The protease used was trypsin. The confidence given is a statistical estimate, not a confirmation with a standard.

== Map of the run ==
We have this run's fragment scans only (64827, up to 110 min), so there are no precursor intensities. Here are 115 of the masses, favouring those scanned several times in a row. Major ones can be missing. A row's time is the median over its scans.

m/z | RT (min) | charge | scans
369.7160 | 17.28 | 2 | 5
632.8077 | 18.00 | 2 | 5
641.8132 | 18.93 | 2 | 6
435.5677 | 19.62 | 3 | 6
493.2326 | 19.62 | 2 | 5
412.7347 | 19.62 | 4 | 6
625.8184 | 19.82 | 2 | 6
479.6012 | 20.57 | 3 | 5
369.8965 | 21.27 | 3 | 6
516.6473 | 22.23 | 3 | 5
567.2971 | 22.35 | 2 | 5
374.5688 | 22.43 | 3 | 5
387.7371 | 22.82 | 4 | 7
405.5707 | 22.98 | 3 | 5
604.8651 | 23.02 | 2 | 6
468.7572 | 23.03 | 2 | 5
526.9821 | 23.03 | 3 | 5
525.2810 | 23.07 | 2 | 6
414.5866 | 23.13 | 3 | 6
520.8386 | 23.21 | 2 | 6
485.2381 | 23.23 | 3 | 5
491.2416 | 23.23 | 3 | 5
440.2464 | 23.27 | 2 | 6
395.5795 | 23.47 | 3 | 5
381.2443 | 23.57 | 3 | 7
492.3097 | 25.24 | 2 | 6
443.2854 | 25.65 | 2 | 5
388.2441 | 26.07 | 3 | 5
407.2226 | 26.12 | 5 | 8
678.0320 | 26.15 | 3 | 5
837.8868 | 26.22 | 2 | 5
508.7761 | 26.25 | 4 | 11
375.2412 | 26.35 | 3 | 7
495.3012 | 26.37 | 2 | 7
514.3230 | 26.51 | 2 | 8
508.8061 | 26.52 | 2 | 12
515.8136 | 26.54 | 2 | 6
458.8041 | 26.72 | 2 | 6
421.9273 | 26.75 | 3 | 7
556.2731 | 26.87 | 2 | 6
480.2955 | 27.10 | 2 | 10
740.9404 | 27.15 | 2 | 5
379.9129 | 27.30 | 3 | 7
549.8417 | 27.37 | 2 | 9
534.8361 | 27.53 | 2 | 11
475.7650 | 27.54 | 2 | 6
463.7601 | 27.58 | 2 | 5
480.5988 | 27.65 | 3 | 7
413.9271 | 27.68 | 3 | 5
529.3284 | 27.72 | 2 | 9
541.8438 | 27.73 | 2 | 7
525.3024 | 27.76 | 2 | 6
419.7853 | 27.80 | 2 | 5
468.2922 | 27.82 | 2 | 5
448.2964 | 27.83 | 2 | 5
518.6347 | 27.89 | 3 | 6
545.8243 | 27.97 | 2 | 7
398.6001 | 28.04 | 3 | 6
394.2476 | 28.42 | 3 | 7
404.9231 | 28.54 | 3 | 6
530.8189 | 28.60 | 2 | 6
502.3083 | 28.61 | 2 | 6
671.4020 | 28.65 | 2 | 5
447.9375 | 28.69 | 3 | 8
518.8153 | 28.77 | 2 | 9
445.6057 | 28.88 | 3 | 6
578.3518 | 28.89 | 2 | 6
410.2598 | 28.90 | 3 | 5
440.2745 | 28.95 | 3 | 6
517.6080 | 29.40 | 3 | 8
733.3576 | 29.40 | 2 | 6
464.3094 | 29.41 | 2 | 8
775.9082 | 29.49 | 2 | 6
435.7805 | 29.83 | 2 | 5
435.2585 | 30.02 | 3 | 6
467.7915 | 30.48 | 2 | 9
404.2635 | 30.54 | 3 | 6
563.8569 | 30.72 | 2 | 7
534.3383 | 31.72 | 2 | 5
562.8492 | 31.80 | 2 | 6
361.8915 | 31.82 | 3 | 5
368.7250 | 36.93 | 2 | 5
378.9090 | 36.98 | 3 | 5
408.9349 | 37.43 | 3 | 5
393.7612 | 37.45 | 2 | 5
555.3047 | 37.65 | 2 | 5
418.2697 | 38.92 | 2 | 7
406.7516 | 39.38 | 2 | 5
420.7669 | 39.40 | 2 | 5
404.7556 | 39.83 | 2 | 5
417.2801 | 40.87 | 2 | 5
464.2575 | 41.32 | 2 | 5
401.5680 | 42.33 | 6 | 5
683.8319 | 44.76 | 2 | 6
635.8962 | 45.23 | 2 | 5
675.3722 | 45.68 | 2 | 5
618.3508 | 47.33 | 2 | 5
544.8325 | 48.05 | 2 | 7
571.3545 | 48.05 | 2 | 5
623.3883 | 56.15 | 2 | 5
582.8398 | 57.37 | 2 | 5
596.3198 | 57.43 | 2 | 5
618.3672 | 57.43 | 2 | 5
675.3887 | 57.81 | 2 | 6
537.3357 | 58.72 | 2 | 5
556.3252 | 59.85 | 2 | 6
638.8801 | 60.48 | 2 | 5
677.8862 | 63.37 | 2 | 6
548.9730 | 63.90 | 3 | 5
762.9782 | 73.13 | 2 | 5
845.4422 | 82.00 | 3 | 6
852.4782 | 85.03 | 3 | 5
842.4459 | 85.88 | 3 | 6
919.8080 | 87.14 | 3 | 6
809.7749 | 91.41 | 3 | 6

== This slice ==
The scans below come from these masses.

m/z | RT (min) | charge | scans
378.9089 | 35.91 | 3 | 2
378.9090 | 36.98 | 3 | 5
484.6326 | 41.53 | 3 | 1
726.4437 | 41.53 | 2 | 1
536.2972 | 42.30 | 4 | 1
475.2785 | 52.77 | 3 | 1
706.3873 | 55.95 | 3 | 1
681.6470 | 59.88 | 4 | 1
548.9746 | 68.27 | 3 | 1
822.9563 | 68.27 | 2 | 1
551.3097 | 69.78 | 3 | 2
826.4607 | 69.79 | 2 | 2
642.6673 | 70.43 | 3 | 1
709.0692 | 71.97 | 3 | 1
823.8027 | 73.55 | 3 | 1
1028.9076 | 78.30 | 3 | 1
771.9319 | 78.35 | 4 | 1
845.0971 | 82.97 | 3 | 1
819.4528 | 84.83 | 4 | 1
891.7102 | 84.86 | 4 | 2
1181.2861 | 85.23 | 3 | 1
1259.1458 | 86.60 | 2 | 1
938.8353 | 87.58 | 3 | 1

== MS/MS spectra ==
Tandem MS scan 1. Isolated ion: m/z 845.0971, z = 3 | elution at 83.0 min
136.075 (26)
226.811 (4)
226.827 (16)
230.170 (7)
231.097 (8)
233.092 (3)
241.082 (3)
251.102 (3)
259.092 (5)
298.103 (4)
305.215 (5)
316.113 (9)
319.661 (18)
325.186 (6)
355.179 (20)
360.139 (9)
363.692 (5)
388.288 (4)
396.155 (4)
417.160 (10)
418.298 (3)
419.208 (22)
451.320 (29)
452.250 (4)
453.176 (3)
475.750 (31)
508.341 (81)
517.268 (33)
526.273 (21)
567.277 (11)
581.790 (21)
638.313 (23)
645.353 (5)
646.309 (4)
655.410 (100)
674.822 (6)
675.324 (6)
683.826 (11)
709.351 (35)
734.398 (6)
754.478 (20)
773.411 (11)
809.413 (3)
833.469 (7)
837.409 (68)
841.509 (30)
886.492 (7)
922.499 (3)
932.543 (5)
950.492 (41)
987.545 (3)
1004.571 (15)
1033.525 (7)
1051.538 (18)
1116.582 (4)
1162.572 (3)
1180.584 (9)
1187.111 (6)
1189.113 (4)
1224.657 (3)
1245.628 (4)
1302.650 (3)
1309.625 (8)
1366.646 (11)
Explained peaks: 451.320 [y1 +K[TMTpro]], 508.341 [y2 +G], 655.410 [y3 +F], 754.478 [y4 +V], 841.509 [y5 +S], 1004.571 [y6 +Y], 1224.657 [y8 +GY], 452.250 [b1 +[TMTpro]-M[Oxidation]], 567.277 [b2 +D], 638.313 [b3 +A], 709.351 [b4 +A], 837.409 [b5 +Q], 950.492 [b6 +L], 1051.538 [b7 +T], 1180.584 [b8 +E], 1309.625 [b9 +E], 1366.646 [b10 +G], 987.545 [y6-17], 645.353 [b4-64], 773.411 [b5-64], 886.492 [b6-64], 1033.525 [b7-18], 1116.582 [b8-64], 1162.572 [b8-18], 1245.628 [b9-64], 1302.650 [b10-64], 809.413 [a5], 922.499 [a6], 231.097 [internal TE], 233.092 [internal YS-18], 241.082 [internal EE-18], 251.102 [internal YS], 259.092 [internal EE], 298.103 [internal EEG-18], 316.113 [internal EEG], 360.139 [internal TEE], 417.160 [internal TEEG], 136.075 [Imm-Y], 305.215 [whole tag]
Best candidate: [TMTpro]-M[Oxidation]DAAQLTEEGYYSVFGK[TMTpro]
Confidence in the match: 99%

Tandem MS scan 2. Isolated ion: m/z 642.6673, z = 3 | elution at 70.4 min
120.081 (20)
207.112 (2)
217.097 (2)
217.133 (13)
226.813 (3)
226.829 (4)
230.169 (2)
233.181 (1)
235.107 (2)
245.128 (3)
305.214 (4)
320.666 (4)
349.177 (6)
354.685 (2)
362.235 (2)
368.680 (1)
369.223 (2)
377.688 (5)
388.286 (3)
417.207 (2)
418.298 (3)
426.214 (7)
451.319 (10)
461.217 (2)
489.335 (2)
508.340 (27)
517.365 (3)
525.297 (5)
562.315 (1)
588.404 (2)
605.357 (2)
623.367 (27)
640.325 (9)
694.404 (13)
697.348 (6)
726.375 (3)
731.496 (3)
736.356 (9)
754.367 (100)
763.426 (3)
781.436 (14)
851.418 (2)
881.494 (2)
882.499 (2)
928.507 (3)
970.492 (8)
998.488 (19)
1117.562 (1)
Explained peaks: 451.319 [y1 +K[TMTpro]], 508.340 [y2 +G], 623.367 [y3 +D], 694.404 [y4 +A], 781.436 [y5 +S], 928.507 [y6 +F], 362.235 [b1 +[TMTpro]-G], 525.297 [b2 +Y], 640.325 [b3 +D], 697.348 [b4 +G], 754.367 [b5 +G], 851.418 [b6 +P], 998.488 [b7 +F], 605.357 [y3-18], 763.426 [y5-18], 736.356 [b5-18], 726.375 [a5], 970.492 [a7], 207.112 [internal FS-28], 217.097 [internal FS-18], 217.133 [internal PF-28], 235.107 [internal FS], 245.128 [internal PF], 120.081 [Imm-F], 305.214 [whole tag]
Best candidate: [TMTpro]-GYDGGPFFSADGK[TMTpro]
Confidence in the match: 99%

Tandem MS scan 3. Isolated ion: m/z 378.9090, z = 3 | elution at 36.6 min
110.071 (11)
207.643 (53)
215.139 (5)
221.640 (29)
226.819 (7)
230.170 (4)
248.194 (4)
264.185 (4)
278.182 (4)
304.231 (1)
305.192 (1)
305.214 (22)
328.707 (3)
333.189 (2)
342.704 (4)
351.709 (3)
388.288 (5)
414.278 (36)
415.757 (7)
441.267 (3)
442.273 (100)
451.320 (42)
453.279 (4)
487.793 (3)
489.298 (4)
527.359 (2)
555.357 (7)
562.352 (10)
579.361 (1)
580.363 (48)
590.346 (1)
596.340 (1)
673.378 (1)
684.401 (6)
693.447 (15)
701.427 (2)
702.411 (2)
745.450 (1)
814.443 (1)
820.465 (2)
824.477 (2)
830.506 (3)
Explained peaks: 451.320 [y1 +K[TMTpro]], 580.363 [y2 +E], 693.447 [y3 +L], 215.139 [b2 +TL], 442.273 [b4 +AR], 221.640 [b4(2+)], 555.357 [b5 +L], 278.182 [b5(2+)], 684.401 [b6 +E], 342.704 [b6(2+)], 562.352 [y2-18], 414.278 [a4], 305.214 [whole tag]
Best candidate: TLARLEK[TMTpro]
Confidence in the match: 80%
Lower-ranked matches: something unlisted [20%]

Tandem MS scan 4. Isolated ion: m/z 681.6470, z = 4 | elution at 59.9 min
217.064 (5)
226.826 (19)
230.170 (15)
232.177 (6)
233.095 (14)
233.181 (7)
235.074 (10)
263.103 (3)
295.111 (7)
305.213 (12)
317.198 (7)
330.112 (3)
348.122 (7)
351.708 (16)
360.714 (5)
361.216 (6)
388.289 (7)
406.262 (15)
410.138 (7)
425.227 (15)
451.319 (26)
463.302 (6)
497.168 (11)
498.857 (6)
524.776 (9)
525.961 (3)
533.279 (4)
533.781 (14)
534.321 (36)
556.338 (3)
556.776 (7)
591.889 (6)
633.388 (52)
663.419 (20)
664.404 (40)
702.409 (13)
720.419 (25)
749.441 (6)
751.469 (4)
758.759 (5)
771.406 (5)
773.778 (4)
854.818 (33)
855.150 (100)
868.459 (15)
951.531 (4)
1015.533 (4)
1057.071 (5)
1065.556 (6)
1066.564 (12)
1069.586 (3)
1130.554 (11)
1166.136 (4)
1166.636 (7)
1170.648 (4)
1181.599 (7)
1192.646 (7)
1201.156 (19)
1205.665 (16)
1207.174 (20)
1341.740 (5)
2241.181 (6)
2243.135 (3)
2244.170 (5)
Explained peaks: 451.319 [y1 +K[TMTpro]], 498.857 [y3(2+) +LK[TMTpro]], 591.889 [y5(2+) +GE], 749.441 [y8(2+) +DAE], 406.262 [b1 +[TMTpro]-T], 463.302 [b3(2+) +SK[TMTpro]], 556.338 [b4(2+) +W], 1341.740 [b6 +DD], 771.406 [b8(2+) +AE], 305.213 [whole tag]
Best candidate: [TMTpro]-TSK[TMTpro]WDDAEGELK[TMTpro]K[TMTpro]
Confidence in the match: 90%

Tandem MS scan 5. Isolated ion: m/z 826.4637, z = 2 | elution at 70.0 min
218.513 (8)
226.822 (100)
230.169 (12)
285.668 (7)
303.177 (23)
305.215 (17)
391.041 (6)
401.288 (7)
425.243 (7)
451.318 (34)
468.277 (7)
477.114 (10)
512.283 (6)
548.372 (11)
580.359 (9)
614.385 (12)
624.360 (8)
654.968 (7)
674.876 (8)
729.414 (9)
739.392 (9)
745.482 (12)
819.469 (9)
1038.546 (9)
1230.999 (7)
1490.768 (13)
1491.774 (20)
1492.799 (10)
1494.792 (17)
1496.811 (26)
Explained peaks: 451.318 [y1 +K[TMTpro]], 614.385 [y2 +Y], 729.414 [y3 +D], 468.277 [b1 +[TMTpro]-Y], 624.360 [b3 +GV], 739.392 [b4 +D], 1038.546 [b7 +LAD], 305.215 [whole tag]
Best candidate: [TMTpro]-YGVDLADYK[TMTpro]
Confidence in the match: 99%

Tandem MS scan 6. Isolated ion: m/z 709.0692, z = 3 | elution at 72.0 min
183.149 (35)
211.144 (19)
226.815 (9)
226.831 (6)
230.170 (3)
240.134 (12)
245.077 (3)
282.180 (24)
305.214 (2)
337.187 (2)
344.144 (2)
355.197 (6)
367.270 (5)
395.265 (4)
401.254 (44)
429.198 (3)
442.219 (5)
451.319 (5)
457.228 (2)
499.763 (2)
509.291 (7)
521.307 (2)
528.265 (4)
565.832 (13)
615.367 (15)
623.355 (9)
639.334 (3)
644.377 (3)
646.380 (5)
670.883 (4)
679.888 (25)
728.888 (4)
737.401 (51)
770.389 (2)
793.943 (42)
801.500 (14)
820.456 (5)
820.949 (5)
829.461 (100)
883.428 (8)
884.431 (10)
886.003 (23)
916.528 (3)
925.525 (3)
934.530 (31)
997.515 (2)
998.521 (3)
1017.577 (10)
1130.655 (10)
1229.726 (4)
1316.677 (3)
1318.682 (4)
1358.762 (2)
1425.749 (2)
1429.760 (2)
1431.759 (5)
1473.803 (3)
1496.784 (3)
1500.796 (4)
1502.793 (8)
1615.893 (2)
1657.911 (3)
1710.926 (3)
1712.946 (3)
Explained peaks: 801.500 [y4], 401.254 [y4(2+)], 916.528 [y5 +D], 1017.577 [y6 +T], 509.291 [y6(2+)], 1130.655 [y7 +I], 565.832 [y7(2+)], 1229.726 [y8 +V], 615.367 [y8(2+)], 1358.762 [y9 +E], 679.888 [y9(2+)], 1473.803 [y10 +D], 737.401 [y10(2+)], 793.943 [y11(2+) +L], 1657.911 [y12 +A], 829.461 [y12(2+)], 886.003 [y13(2+) +I], 934.530 [y14(2+) +P], 623.355 [y14(3+)], 355.197 [b4], 670.883 [y9-18(2+)], 728.888 [y10-17(2+)], 820.456 [y12-18(2+)], 820.949 [y12-17(2+)], 925.525 [y14-18(2+)], 240.134 [b3-18], 337.187 [b4-18], 521.307 [b6-18], 183.149 [internal LP-28], 211.144 [internal LP], 245.077 [internal DE], 282.180 [internal PIA], 344.144 [internal DEV], 395.265 [internal LPIA], 429.198 [internal ALDE], 457.228 [internal LDEV], 639.334 [internal PIALDE], 305.214 [whole tag]
Best candidate: GSLPIALDEVITDGHK[TMTpro]R
Confidence in the match: 99%

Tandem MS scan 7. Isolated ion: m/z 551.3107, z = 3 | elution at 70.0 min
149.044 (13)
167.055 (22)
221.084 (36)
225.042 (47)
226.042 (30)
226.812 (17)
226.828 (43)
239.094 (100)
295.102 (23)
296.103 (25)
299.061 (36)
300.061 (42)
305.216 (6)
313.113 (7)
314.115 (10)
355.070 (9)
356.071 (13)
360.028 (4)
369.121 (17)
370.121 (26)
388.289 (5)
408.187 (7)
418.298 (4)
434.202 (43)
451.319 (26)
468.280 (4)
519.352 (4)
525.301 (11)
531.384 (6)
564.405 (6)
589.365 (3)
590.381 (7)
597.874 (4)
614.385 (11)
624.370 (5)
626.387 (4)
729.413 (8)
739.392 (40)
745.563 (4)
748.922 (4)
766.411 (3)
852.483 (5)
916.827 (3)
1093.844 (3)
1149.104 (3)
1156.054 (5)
The same neutral mass as scan 5, in a different charge state and at about the same time. The peaks in common include scan 5's b1, b3, b4, y1, y2 and y3.
Explained peaks: 451.319 [y1 +K[TMTpro]], 614.385 [y2 +Y], 729.413 [y3 +D], 468.280 [b1 +[TMTpro]-Y], 525.301 [b2 +G], 624.370 [b3 +V], 739.392 [b4 +D], 852.483 [b5 +L], 305.216 [whole tag]
Best candidate: [TMTpro]-YGVDLADYK[TMTpro]
Confidence in the match: 90%

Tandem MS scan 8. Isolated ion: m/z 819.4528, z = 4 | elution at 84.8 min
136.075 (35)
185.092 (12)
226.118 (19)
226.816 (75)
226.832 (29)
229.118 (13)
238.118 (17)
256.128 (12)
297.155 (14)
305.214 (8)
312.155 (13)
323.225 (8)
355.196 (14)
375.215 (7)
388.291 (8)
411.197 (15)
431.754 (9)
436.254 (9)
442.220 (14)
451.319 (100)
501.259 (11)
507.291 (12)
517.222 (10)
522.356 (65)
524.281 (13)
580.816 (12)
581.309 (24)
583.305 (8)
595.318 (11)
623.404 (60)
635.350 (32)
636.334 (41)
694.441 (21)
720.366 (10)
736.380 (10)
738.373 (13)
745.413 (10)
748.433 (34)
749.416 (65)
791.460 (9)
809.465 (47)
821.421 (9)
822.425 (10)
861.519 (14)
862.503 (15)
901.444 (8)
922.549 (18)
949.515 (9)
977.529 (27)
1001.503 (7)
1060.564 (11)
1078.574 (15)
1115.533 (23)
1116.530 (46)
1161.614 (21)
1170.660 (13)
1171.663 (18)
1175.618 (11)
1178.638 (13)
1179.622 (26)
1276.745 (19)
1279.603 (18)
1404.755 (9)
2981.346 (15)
Explained peaks: 451.319 [y1 +K[TMTpro]], 522.356 [y2 +A], 623.404 [y3 +T], 694.441 [y4 +A], 809.465 [y5 +D], 922.549 [y6 +I], 1276.745 [y10], 436.254 [b1 +[TMTpro]-M], 507.291 [b2 +A], 636.334 [b3 +Q[Deamidated]], 749.416 [b4 +I], 862.503 [b5 +L], 977.529 [b6 +D], 1078.574 [b7 +T], 1179.622 [b8 +T], 791.460 [y5-18], 1060.564 [b7-18], 1161.614 [b8-18], 185.092 [internal PS], 226.118 [internal PQ], 229.118 [internal LD], 238.118 [internal APS-18], 256.128 [internal APS], 297.155 [internal QPA], 355.196 [internal PSAV], 411.197 [internal PAQN], 524.281 [internal PAQNI], 583.305 [internal PSAVID], 595.318 [internal PAQNIA], 305.214 [whole tag]
Best candidate: [TMTpro]-MAQ[Deamidated]ILDTTPQPAQNIAPSAVIDATAK[TMTpro]
Confidence in the match: 98%

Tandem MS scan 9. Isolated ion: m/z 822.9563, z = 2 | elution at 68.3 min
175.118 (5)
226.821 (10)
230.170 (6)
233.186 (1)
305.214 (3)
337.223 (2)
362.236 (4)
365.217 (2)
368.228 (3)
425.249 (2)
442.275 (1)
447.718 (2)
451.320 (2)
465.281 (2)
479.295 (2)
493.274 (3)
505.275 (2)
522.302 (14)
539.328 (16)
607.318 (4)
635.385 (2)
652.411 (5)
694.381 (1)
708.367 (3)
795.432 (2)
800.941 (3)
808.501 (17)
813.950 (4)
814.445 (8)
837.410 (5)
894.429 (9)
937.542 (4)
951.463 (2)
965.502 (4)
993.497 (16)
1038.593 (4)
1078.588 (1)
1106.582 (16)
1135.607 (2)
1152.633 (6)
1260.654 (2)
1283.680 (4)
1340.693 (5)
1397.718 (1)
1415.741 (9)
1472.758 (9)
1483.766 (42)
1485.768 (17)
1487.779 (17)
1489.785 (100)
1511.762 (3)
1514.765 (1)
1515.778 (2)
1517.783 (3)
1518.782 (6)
Explained peaks: 175.118 [y1 +R], 442.275 [y4 +GPL], 539.328 [y5 +P], 652.411 [y6 +L], 808.501 [y8 +GV], 937.542 [y9 +E], 1038.593 [y10 +T], 1152.633 [y11 +N], 1283.680 [y12 +M], 362.236 [b1 +[TMTpro]-G], 493.274 [b2 +M], 607.318 [b3 +N], 708.367 [b4 +T], 837.410 [b5 +E], 894.429 [b6 +G], 993.497 [b7 +V], 1106.582 [b8 +L], 1260.654 [b10 +PG], 368.228 [y3-17], 425.249 [y4-17], 522.302 [y5-17], 635.385 [y6-17], 1135.607 [y11-17], 1340.693 [b11-17], 465.281 [a2], 965.502 [a7], 1078.588 [a8], 813.950 [precursor-18(2+)], 814.445 [precursor-17(2+)], 365.217 [internal LPGP], 305.214 [whole tag]
Best candidate: [TMTpro]-GMNTEGVLPGPLR
Confidence in the match: 99%

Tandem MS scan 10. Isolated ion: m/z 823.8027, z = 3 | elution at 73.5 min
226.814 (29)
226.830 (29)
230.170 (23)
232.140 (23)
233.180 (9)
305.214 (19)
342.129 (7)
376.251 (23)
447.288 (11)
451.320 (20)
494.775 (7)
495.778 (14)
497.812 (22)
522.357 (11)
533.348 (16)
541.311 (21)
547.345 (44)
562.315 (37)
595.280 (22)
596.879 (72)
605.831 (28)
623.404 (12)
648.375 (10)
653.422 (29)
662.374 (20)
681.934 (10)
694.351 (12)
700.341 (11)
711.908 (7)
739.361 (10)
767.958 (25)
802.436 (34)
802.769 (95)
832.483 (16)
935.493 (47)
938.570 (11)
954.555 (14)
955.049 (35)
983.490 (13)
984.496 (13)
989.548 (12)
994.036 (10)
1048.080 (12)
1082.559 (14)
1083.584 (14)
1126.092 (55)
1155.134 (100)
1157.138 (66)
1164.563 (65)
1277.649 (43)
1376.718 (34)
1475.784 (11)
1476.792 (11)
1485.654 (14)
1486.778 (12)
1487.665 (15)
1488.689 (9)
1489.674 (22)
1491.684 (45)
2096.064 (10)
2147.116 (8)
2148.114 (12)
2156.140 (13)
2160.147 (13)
Explained peaks: 232.140 [y2 +GR], 595.280 [y5 +SFE], 694.351 [y6 +V], 935.493 [y8 +QL], 1164.563 [y11 +GGD], 1277.649 [y12 +I], 1376.718 [y13 +V], 1475.784 [y14 +V], 954.555 [y15(2+) +K[TMTpro]], 376.251 [b1 +[TMTpro]-A], 447.288 [b2 +A], 562.315 [b3 +D], 497.812 [b4(2+) +K[TMTpro]], 547.345 [b5(2+) +V], 596.879 [b6(2+) +V], 653.422 [b7(2+) +I], 681.934 [b8(2+) +G], 767.958 [b10(2+) +GD], 305.214 [whole tag], 1476.792 [y14 M+1]
Best candidate: [TMTpro]-AADK[TMTpro]VVIGGDQLVSFEGR
Confidence in the match: 99%

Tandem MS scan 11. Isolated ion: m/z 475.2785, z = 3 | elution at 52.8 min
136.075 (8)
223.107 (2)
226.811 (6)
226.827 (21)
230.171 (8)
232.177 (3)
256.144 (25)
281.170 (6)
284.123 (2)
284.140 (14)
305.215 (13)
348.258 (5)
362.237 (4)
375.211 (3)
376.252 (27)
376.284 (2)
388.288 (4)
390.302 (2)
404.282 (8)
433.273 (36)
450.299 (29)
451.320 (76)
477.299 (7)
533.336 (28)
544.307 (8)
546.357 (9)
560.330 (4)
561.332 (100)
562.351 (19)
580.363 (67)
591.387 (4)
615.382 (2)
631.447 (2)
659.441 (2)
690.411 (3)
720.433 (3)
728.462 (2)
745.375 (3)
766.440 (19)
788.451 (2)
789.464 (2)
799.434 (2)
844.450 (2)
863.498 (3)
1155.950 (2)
Explained peaks: 451.320 [y1 +K[TMTpro]], 580.363 [y2 +E], 766.440 [y3 +W], 863.498 [y4 +P], 376.252 [b1 +[TMTpro]-A], 433.273 [b2 +G], 561.332 [b3 +Q], 562.351 [y2-18], 375.211 [y3-17(2+)], 544.307 [b3-17], 348.258 [a1], 533.336 [a3], 256.144 [internal PW-28], 284.140 [internal PW], 305.215 [whole tag]
Best candidate: [TMTpro]-AGQPWEK[TMTpro]
Confidence in the match: 99%

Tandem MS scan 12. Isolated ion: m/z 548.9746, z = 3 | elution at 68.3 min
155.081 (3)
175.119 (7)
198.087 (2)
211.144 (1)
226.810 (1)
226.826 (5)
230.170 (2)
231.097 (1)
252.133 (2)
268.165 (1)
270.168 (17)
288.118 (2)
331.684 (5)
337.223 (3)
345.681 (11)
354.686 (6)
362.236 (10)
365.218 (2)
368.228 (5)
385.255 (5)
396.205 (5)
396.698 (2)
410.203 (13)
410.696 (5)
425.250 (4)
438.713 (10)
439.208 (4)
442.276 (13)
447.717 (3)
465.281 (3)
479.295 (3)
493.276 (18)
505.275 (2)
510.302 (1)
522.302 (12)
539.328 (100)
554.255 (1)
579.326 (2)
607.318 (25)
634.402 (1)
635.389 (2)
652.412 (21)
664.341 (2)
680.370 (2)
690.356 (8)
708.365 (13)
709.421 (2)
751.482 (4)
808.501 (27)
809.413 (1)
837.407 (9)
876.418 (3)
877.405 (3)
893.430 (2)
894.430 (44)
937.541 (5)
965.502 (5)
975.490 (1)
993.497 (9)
Same neutral mass as scan 9, in a different charge state and at about the same time. Recurring here: scan 9's b6, b7, y1, y4, y5, y6, y8 and y9.
Explained peaks: 175.119 [y1 +R], 385.255 [y3 +PL], 442.276 [y4 +G], 539.328 [y5 +P], 270.168 [y5(2+)], 652.412 [y6 +L], 751.482 [y7 +V], 808.501 [y8 +G], 937.541 [y9 +E], 362.236 [b1 +[TMTpro]-G], 493.276 [b2 +M], 607.318 [b3 +N], 708.365 [b4 +T], 837.407 [b5 +E], 894.430 [b6 +G], 993.497 [b7 +V], 368.228 [y3-17], 425.250 [y4-17], 522.302 [y5-17], 635.389 [y6-17], 690.356 [b4-18], 876.418 [b6-18], 877.405 [b6-17], 975.490 [b7-18], 465.281 [a2], 579.326 [a3], 680.370 [a4], 809.413 [a5], 965.502 [a7], 155.081 [internal PG], 211.144 [internal LP], 231.097 [internal TE], 252.133 [internal PGP], 268.165 [internal LPG], 288.118 [internal TEG], 365.218 [internal LPGP]
Best candidate: [TMTpro]-GMNTEGVLPGPLR
Confidence in the match: 99%

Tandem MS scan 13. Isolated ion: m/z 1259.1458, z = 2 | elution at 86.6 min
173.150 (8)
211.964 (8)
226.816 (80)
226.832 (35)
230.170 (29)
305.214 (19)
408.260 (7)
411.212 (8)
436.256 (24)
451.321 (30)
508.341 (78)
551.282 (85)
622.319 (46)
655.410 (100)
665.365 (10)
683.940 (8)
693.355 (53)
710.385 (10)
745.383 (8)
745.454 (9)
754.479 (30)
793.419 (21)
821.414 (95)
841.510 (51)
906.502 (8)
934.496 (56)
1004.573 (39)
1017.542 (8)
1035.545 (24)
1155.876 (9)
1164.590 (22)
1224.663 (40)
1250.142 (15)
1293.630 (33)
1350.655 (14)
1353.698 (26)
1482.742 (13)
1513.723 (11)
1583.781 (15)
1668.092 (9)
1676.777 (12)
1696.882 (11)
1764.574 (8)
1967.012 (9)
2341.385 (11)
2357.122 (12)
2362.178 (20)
Compared with scan 1, this peptide measures about 15.99 Da lighter. The peaks in common include that scan's y1, y2, y3, y4, y5, y6 and y8. Shifted by that mass: scan 1's b1 to 436.256, b2 to 551.282, b3 to 622.319, b4 to 693.355, b5 to 821.414.
Explained peaks: 451.321 [y1 +K[TMTpro]], 508.341 [y2 +G], 655.410 [y3 +F], 754.479 [y4 +V], 841.510 [y5 +S], 1004.573 [y6 +Y], 1224.663 [y8 +GY], 1353.698 [y9 +E], 1482.742 [y10 +E], 1583.781 [y11 +T], 1696.882 [y12 +L], 1967.012 [y15 +AAQ], 436.256 [b1 +[TMTpro]-M], 551.282 [b2 +D], 622.319 [b3 +A], 693.355 [b4 +A], 821.414 [b5 +Q], 934.496 [b6 +L], 1035.545 [b7 +T], 1164.590 [b8 +E], 1293.630 [b9 +E], 1350.655 [b10 +G], 1513.723 [b11 +Y], 1676.777 [b12 +Y], 1017.542 [b7-18], 408.260 [a1], 665.365 [a4], 793.419 [a5], 906.502 [a6], 1250.142 [precursor-18(2+)], 305.214 [whole tag]
Best candidate: [TMTpro]-MDAAQLTEEGYYSVFGK[TMTpro]
Confidence in the match: 99%

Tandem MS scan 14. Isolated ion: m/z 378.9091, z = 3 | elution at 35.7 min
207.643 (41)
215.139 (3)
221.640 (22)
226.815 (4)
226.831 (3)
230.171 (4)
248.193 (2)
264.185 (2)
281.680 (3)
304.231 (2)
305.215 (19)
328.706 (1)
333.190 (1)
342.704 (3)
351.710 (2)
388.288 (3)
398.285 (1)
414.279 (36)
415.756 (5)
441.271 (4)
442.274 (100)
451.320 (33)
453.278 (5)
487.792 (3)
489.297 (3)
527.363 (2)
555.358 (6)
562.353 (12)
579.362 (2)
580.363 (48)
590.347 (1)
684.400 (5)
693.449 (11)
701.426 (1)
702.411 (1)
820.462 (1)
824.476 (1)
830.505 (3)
Explained peaks: 451.320 [y1 +K[TMTpro]], 580.363 [y2 +E], 693.449 [y3 +L], 215.139 [b2 +TL], 442.274 [b4 +AR], 221.640 [b4(2+)], 555.358 [b5 +L], 684.400 [b6 +E], 342.704 [b6(2+)], 562.353 [y2-18], 281.680 [y2-18(2+)], 414.279 [a4], 527.363 [a5], 305.215 [whole tag]
Best candidate: TLARLEK[TMTpro]
Confidence in the match: 80%
Lower-ranked matches: something unlisted [20%]

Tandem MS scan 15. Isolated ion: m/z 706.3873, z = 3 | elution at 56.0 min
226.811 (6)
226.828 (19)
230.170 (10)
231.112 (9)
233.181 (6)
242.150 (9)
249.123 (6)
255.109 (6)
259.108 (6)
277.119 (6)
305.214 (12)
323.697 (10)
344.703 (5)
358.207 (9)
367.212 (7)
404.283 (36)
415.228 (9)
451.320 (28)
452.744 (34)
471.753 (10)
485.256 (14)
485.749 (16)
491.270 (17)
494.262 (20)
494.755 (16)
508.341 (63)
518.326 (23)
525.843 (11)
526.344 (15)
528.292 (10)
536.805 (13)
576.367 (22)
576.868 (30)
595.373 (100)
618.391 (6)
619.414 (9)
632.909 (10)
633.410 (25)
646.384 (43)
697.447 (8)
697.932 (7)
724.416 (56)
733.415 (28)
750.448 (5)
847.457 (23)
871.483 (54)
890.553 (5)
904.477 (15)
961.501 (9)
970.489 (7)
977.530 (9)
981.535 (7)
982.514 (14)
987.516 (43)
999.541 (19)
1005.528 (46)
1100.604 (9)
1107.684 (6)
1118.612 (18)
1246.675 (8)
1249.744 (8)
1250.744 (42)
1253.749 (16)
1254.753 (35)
Explained peaks: 451.320 [y1 +K[TMTpro]], 508.341 [y2 +G], 595.373 [y3 +S], 724.416 [y4 +E], 871.483 [y5 +F], 999.541 [y6 +Q], 404.283 [b1 +[TMTpro]-V], 518.326 [b2 +N], 646.384 [b3 +Q], 733.415 [b4 +S], 847.457 [b5 +N], 904.477 [b6 +G], 1005.528 [b7 +T], 1118.612 [b8 +I], 1246.675 [b9 +Q], 981.535 [y6-18], 982.514 [y6-17], 491.270 [y6-18(2+)], 987.516 [b7-18], 1100.604 [b8-18], 618.391 [a3], 977.530 [a7], 242.150 [internal IQ], 249.123 [internal FE-28], 259.108 [internal FE-18], 277.119 [internal FE], 305.214 [whole tag]
Best candidate: [TMTpro]-VNQSNGTIQFESGK[TMTpro]
Confidence in the match: 99%

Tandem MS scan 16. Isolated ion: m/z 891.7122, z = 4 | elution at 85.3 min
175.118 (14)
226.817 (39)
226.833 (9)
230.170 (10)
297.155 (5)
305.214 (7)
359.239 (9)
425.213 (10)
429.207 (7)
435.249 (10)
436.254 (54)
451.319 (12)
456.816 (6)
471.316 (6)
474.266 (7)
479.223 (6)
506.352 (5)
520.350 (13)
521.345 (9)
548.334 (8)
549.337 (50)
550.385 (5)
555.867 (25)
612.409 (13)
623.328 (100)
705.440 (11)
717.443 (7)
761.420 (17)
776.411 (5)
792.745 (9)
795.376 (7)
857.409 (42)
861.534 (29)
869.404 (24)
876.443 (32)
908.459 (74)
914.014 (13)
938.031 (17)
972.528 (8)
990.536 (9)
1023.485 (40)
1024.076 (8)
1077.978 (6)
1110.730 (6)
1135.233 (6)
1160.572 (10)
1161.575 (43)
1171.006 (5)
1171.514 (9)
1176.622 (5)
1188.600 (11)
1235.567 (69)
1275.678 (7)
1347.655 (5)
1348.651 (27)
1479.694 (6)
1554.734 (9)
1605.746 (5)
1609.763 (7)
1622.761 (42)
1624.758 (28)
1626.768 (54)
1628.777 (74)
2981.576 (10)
Explained peaks: 175.118 [y1 +R], 359.239 [y3 +AI], 474.266 [y4 +D], 857.409 [y8], 429.207 [y8(2+)], 1188.600 [y11 +FAI], 869.404 [y16(2+)], 1077.978 [y20(2+)], 1171.006 [y22(2+) +AD], 520.350 [b7(2+)], 1110.730 [b8 +A], 555.867 [b8(2+)], 612.409 [b9(2+) +I], 705.440 [b11(2+) +AD], 914.014 [b15(2+)], 305.214 [whole tag], 1171.514 [y22(2+) M+1]
Best candidate: [TMTpro]-RLGIPVVAIADTNSDPESVDFAIPGNDDAIR with a sodium ion in place of a proton (+21.982 Da) (unlocalised)
Confidence in the match: 40%
Lower-ranked matches: something unlisted [60%]

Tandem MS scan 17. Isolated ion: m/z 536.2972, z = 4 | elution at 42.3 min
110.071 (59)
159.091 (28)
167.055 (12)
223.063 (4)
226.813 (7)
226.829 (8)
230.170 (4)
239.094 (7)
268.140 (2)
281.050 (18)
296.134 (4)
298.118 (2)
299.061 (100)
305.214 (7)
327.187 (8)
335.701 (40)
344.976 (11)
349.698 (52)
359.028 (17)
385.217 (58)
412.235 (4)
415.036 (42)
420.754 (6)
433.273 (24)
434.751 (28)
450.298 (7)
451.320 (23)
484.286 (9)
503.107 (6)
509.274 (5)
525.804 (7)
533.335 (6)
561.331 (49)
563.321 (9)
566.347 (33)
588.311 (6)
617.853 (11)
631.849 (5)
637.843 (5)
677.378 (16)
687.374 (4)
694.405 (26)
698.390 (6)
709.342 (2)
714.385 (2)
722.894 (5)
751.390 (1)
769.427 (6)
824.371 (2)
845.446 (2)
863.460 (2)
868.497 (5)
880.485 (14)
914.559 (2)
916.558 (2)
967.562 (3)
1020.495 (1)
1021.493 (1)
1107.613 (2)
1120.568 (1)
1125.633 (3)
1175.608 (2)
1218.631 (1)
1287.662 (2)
Explained peaks: 451.320 [y1 +K[TMTpro]], 566.347 [y2 +D], 694.405 [y3 +Q], 880.485 [y4 +W], 509.274 [y5(2+) +H], 1175.608 [y7 +TG], 588.311 [y7(2+)], 637.843 [y8(2+) +V], 687.374 [y9(2+) +V], 722.894 [y10(2+) +A], 433.273 [b1 +[TMTpro]-Q], 561.331 [b2 +Q], 698.390 [b3 +H], 349.698 [b3(2+)], 769.427 [b4 +A], 385.217 [b4(2+)], 868.497 [b5 +V], 434.751 [b5(2+)], 967.562 [b6 +V], 484.286 [b6(2+)], 1125.633 [b8 +TG], 563.321 [b8(2+)], 631.849 [b9(2+) +H], 677.378 [y3-17], 863.460 [y4-17], 714.385 [y10-17(2+)], 525.804 [b7-18(2+)], 1107.613 [b8-18], 533.335 [a2], 296.134 [internal TGH], 110.071 [Imm-H], 159.091 [Imm-W], 305.214 [whole tag]
Best candidate: [TMTpro]-QQHAVVTGHWQDK[TMTpro]
Confidence in the match: 99%

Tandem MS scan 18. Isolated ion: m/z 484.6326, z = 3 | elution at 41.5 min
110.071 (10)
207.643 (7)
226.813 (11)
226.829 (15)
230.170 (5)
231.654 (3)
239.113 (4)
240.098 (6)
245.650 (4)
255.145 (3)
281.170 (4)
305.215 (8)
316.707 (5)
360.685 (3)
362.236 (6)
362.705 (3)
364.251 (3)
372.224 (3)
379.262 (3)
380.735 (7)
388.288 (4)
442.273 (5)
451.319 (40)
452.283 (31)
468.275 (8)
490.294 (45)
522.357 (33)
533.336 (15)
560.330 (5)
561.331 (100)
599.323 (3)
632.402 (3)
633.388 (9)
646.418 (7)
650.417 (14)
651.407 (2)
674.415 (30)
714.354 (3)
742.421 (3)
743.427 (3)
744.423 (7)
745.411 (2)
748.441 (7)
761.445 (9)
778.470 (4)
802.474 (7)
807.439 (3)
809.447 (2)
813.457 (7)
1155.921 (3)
Explained peaks: 451.319 [y1 +K[TMTpro]], 522.357 [y2 +A], 650.417 [y3 +Q], 778.470 [y4 +Q], 362.236 [b1 +[TMTpro]-G], 490.294 [b2 +Q], 561.331 [b3 +A], 674.415 [b4 +L], 802.474 [b5 +Q], 632.402 [y3-18], 633.388 [y3-17], 761.445 [y4-17], 533.336 [a3], 646.418 [a4], 305.215 [whole tag]
Best candidate: [TMTpro]-GQALQQAK[TMTpro]
Confidence in the match: 99%

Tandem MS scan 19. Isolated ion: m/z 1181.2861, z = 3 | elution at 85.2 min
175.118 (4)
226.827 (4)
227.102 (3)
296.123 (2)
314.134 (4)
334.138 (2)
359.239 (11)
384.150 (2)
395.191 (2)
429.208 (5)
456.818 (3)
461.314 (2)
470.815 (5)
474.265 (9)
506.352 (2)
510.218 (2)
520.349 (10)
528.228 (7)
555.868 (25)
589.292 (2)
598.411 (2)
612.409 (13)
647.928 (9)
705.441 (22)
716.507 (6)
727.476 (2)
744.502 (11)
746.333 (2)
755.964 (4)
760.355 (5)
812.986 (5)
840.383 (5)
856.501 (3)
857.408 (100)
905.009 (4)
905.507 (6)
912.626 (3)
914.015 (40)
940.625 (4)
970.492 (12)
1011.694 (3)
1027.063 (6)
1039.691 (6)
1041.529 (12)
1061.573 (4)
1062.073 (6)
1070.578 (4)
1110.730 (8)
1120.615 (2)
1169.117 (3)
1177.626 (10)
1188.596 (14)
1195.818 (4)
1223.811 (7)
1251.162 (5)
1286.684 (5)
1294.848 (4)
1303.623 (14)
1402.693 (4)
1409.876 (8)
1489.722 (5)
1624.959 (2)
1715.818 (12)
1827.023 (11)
Explained peaks: 175.118 [y1 +R], 359.239 [y3 +AI], 474.265 [y4 +D], 589.292 [y5 +D], 760.355 [y7 +GN], 857.408 [y8 +P], 429.208 [y8(2+)], 970.492 [y9 +I], 1041.529 [y10 +A], 1188.596 [y11 +F], 1303.623 [y12 +D], 1402.693 [y13 +V], 1489.722 [y14 +S], 1715.818 [y16 +PE], 461.314 [b1 +[TMTpro]-R], 744.502 [b4 +LGI], 940.625 [b6 +PV], 470.815 [b6(2+)], 1039.691 [b7 +V], 520.349 [b7(2+)], 1110.730 [b8 +A], 555.868 [b8(2+)], 1223.811 [b9 +I], 612.409 [b9(2+)], 1294.848 [b10 +A], 647.928 [b10(2+)], 1409.876 [b11 +D], 705.441 [b11(2+)], 755.964 [b12(2+) +T], 1624.959 [b13 +N], 812.986 [b13(2+)], 856.501 [b14(2+) +S], 1827.023 [b15 +D], 914.015 [b15(2+)], 1027.063 [b17(2+) +PE], 1070.578 [b18(2+) +S], 1177.626 [b20(2+) +VD], 1251.162 [b21(2+) +F], 1286.684 [b22(2+) +A], 840.383 [y8-17], 727.476 [b4-17], 905.009 [b15-18(2+)], 905.507 [b15-17(2+)], 1061.573 [b18-18(2+)], 1062.073 [b18-17(2+)], 1169.117 [b20-17(2+)], 716.507 [a4], 912.626 [a6], 1011.694 [a7], 1195.818 [a9], 227.102 [internal PE], 296.123 [internal PES-18], 314.134 [internal PES], 334.138 [internal DFA], 384.150 [internal PGND], 528.228 [internal PESVD]
Best candidate: [TMTpro]-RLGIPVVAIADTNSDPESVDFAIPGNDDAIR
Confidence in the match: 99%

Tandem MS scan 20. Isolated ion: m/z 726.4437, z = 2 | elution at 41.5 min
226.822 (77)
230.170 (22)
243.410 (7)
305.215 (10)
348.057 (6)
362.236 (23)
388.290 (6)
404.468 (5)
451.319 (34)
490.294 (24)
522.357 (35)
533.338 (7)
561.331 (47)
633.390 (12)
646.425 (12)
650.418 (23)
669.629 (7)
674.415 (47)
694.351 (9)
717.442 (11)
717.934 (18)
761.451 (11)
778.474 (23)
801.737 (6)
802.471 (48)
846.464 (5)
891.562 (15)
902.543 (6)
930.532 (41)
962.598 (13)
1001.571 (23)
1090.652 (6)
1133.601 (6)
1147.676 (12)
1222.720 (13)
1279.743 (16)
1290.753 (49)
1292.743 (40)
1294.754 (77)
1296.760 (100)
Same neutral mass as scan 18, in a different charge state and at about the same time. Recurring here: scan 18's b2, b3, b4, b5, y1, y2, y3 and y4.
Explained peaks: 451.319 [y1 +K[TMTpro]], 522.357 [y2 +A], 650.418 [y3 +Q], 778.474 [y4 +Q], 891.562 [y5 +L], 962.598 [y6 +A], 1090.652 [y7 +Q], 362.236 [b1 +[TMTpro]-G], 490.294 [b2 +Q], 561.331 [b3 +A], 674.415 [b4 +L], 802.471 [b5 +Q], 930.532 [b6 +Q], 1001.571 [b7 +A], 633.390 [y3-17], 761.451 [y4-17], 533.338 [a3], 646.425 [a4], 902.543 [a6], 717.442 [precursor-18(2+)], 717.934 [precursor-17(2+)], 305.215 [whole tag]
Best candidate: [TMTpro]-GQALQQAK[TMTpro]
Confidence in the match: 99%

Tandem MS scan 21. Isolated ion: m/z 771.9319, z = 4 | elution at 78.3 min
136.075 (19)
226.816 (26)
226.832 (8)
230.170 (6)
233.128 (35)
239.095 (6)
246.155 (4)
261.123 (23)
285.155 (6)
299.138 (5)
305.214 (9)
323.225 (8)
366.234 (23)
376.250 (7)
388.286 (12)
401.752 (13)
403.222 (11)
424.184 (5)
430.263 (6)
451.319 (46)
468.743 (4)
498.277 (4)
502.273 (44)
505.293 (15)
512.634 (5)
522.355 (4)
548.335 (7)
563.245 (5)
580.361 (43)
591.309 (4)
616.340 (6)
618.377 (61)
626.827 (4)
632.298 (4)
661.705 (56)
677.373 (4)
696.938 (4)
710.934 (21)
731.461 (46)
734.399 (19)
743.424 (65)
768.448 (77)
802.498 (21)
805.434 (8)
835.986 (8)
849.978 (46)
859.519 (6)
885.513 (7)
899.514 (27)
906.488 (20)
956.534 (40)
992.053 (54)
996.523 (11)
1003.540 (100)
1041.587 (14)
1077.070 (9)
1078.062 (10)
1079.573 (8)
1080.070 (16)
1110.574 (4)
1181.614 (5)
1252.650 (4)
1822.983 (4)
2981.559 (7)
Explained peaks: 451.319 [y1 +K[TMTpro]], 580.361 [y2 +E], 743.424 [y3 +Y], 906.488 [y4 +Y], 1003.540 [y5 +P], 502.273 [y5(2+)], 376.250 [b1 +[TMTpro]-A], 505.293 [b2 +E], 618.377 [b3 +L], 731.461 [b4 +L], 802.498 [b5 +A], 859.519 [b6 +G], 710.934 [b8(2+) +EK[TMTpro]], 768.448 [b9(2+) +D], 849.978 [b10(2+) +Y], 899.514 [b11(2+) +V], 956.534 [b12(2+) +N], 992.053 [b13(2+) +A], 1041.587 [b14(2+) +V], 233.128 [internal PY-28], 261.123 [internal PY], 285.155 [internal VNA], 424.184 [internal PYY], 548.335 [internal K[TMTpro]D], 677.373 [internal EK[TMTpro]D], 734.399 [internal GEK[TMTpro]D], 136.075 [Imm-Y], 305.214 [whole tag]
Best candidate: [TMTpro]-AELLAGEK[TMTpro]DYVNAVPYYEK[TMTpro]
Confidence in the match: 99%

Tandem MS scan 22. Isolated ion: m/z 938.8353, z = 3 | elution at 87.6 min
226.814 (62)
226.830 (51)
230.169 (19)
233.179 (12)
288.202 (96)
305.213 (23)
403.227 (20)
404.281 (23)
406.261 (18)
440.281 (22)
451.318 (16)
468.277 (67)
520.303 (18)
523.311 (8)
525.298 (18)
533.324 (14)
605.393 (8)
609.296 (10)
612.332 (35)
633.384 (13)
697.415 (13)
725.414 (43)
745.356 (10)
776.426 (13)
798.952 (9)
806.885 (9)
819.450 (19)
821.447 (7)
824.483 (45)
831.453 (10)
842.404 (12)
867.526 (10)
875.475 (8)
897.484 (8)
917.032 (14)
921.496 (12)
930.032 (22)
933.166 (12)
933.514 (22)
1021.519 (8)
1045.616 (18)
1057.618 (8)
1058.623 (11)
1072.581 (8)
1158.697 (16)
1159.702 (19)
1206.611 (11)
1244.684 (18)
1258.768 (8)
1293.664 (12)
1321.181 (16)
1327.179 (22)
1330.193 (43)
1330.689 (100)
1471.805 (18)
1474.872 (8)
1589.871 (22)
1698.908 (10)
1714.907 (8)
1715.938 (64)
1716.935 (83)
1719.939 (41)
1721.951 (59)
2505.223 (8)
Explained peaks: 609.296 [y5], 821.447 [y7 +IV], 1021.519 [y9 +AE], 404.281 [b1 +[TMTpro]-V], 533.324 [b2 +E], 776.426 [b4 +GW], 897.484 [b11(2+)], 933.166 [precursor-17(3+)], 305.213 [whole tag]
Best candidate: [TMTpro]-VEGWENAEAAK[TMTpro]AEIVASFER
Confidence in the match: 90%

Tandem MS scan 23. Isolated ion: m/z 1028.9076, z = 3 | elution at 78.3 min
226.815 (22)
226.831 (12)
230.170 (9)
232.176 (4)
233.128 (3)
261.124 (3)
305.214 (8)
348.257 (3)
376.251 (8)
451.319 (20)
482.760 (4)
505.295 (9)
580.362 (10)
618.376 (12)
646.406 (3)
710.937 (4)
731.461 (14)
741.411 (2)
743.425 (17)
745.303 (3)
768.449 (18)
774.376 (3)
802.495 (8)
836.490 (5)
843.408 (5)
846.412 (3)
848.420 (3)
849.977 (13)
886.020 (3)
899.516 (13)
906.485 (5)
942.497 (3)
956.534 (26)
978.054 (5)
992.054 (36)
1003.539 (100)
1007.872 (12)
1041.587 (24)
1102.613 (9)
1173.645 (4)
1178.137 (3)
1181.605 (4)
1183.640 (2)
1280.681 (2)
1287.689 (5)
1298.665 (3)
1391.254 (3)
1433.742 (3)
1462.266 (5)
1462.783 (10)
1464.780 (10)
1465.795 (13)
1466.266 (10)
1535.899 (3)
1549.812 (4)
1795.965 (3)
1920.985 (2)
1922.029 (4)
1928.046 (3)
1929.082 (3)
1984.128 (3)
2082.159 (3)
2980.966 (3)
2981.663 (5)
Same neutral mass as scan 21, at another charge and at about the same time. Shared peaks include scan 21's b12(2+), b13(2+), b14(2+), y1, y2, y3, y4 and y5.
Explained peaks: 451.319 [y1 +K[TMTpro]], 580.362 [y2 +E], 743.425 [y3 +Y], 906.485 [y4 +Y], 1003.539 [y5 +P], 1102.613 [y6 +V], 1173.645 [y7 +A], 1287.689 [y8 +N], 1549.812 [y10 +YV], 376.251 [b1 +[TMTpro]-A], 505.295 [b2 +E], 618.376 [b3 +L], 731.461 [b4 +L], 802.495 [b5 +A], 710.937 [b8(2+) +GEK[TMTpro]], 1535.899 [b9 +D], 768.449 [b9(2+)], 849.977 [b10(2+) +Y], 899.516 [b11(2+) +V], 956.534 [b12(2+) +N], 992.054 [b13(2+) +A], 2082.159 [b14 +V], 1041.587 [b14(2+)], 348.257 [a1], 233.128 [internal PY-28], 261.124 [internal PY], 305.214 [whole tag]
Best candidate: [TMTpro]-AELLAGEK[TMTpro]DYVNAVPYYEK[TMTpro]
Confidence in the match: 99%

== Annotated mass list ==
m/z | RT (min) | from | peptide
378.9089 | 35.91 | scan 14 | TLARLEK[TMTpro] (uncertain)
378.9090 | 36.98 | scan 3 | TLARLEK[TMTpro] (uncertain)
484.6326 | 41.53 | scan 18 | [TMTpro]-GQALQQAK[TMTpro]
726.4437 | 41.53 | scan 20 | [TMTpro]-GQALQQAK[TMTpro]
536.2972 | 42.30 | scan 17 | [TMTpro]-QQHAVVTGHWQDK[TMTpro]
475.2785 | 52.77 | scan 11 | [TMTpro]-AGQPWEK[TMTpro]
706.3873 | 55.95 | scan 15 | [TMTpro]-VNQSNGTIQFESGK[TMTpro]
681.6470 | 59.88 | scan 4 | [TMTpro]-TSK[TMTpro]WDDAEGELK[TMTpro]K[TMTpro]
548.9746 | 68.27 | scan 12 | [TMTpro]-GMNTEGVLPGPLR
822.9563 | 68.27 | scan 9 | [TMTpro]-GMNTEGVLPGPLR
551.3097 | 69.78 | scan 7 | [TMTpro]-YGVDLADYK[TMTpro]
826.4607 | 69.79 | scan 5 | [TMTpro]-YGVDLADYK[TMTpro]
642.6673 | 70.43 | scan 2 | [TMTpro]-GYDGGPFFSADGK[TMTpro]
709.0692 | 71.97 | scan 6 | GSLPIALDEVITDGHK[TMTpro]R
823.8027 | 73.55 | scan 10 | [TMTpro]-AADK[TMTpro]VVIGGDQLVSFEGR
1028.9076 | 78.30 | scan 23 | [TMTpro]-AELLAGEK[TMTpro]DYVNAVPYYEK[TMTpro]
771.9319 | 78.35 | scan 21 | [TMTpro]-AELLAGEK[TMTpro]DYVNAVPYYEK[TMTpro]
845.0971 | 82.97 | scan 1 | [TMTpro]-M[Oxidation]DAAQLTEEGYYSVFGK[TMTpro]
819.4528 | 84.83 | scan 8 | [TMTpro]-MAQ[Deamidated]ILDTTPQPAQNIAPSAVIDATAK[TMTpro]
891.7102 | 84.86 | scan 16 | [TMTpro]-RLGIPVVAIADTNSDPESVDFAIPGNDDAIR and a sodium ion in place of a proton (+21.982 Da), position not fixed by the fragments (only a guess)
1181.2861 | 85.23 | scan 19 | [TMTpro]-RLGIPVVAIADTNSDPESVDFAIPGNDDAIR
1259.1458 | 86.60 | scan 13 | [TMTpro]-MDAAQLTEEGYYSVFGK[TMTpro]
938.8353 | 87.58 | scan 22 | [TMTpro]-VEGWENAEAAK[TMTpro]AEIVASFER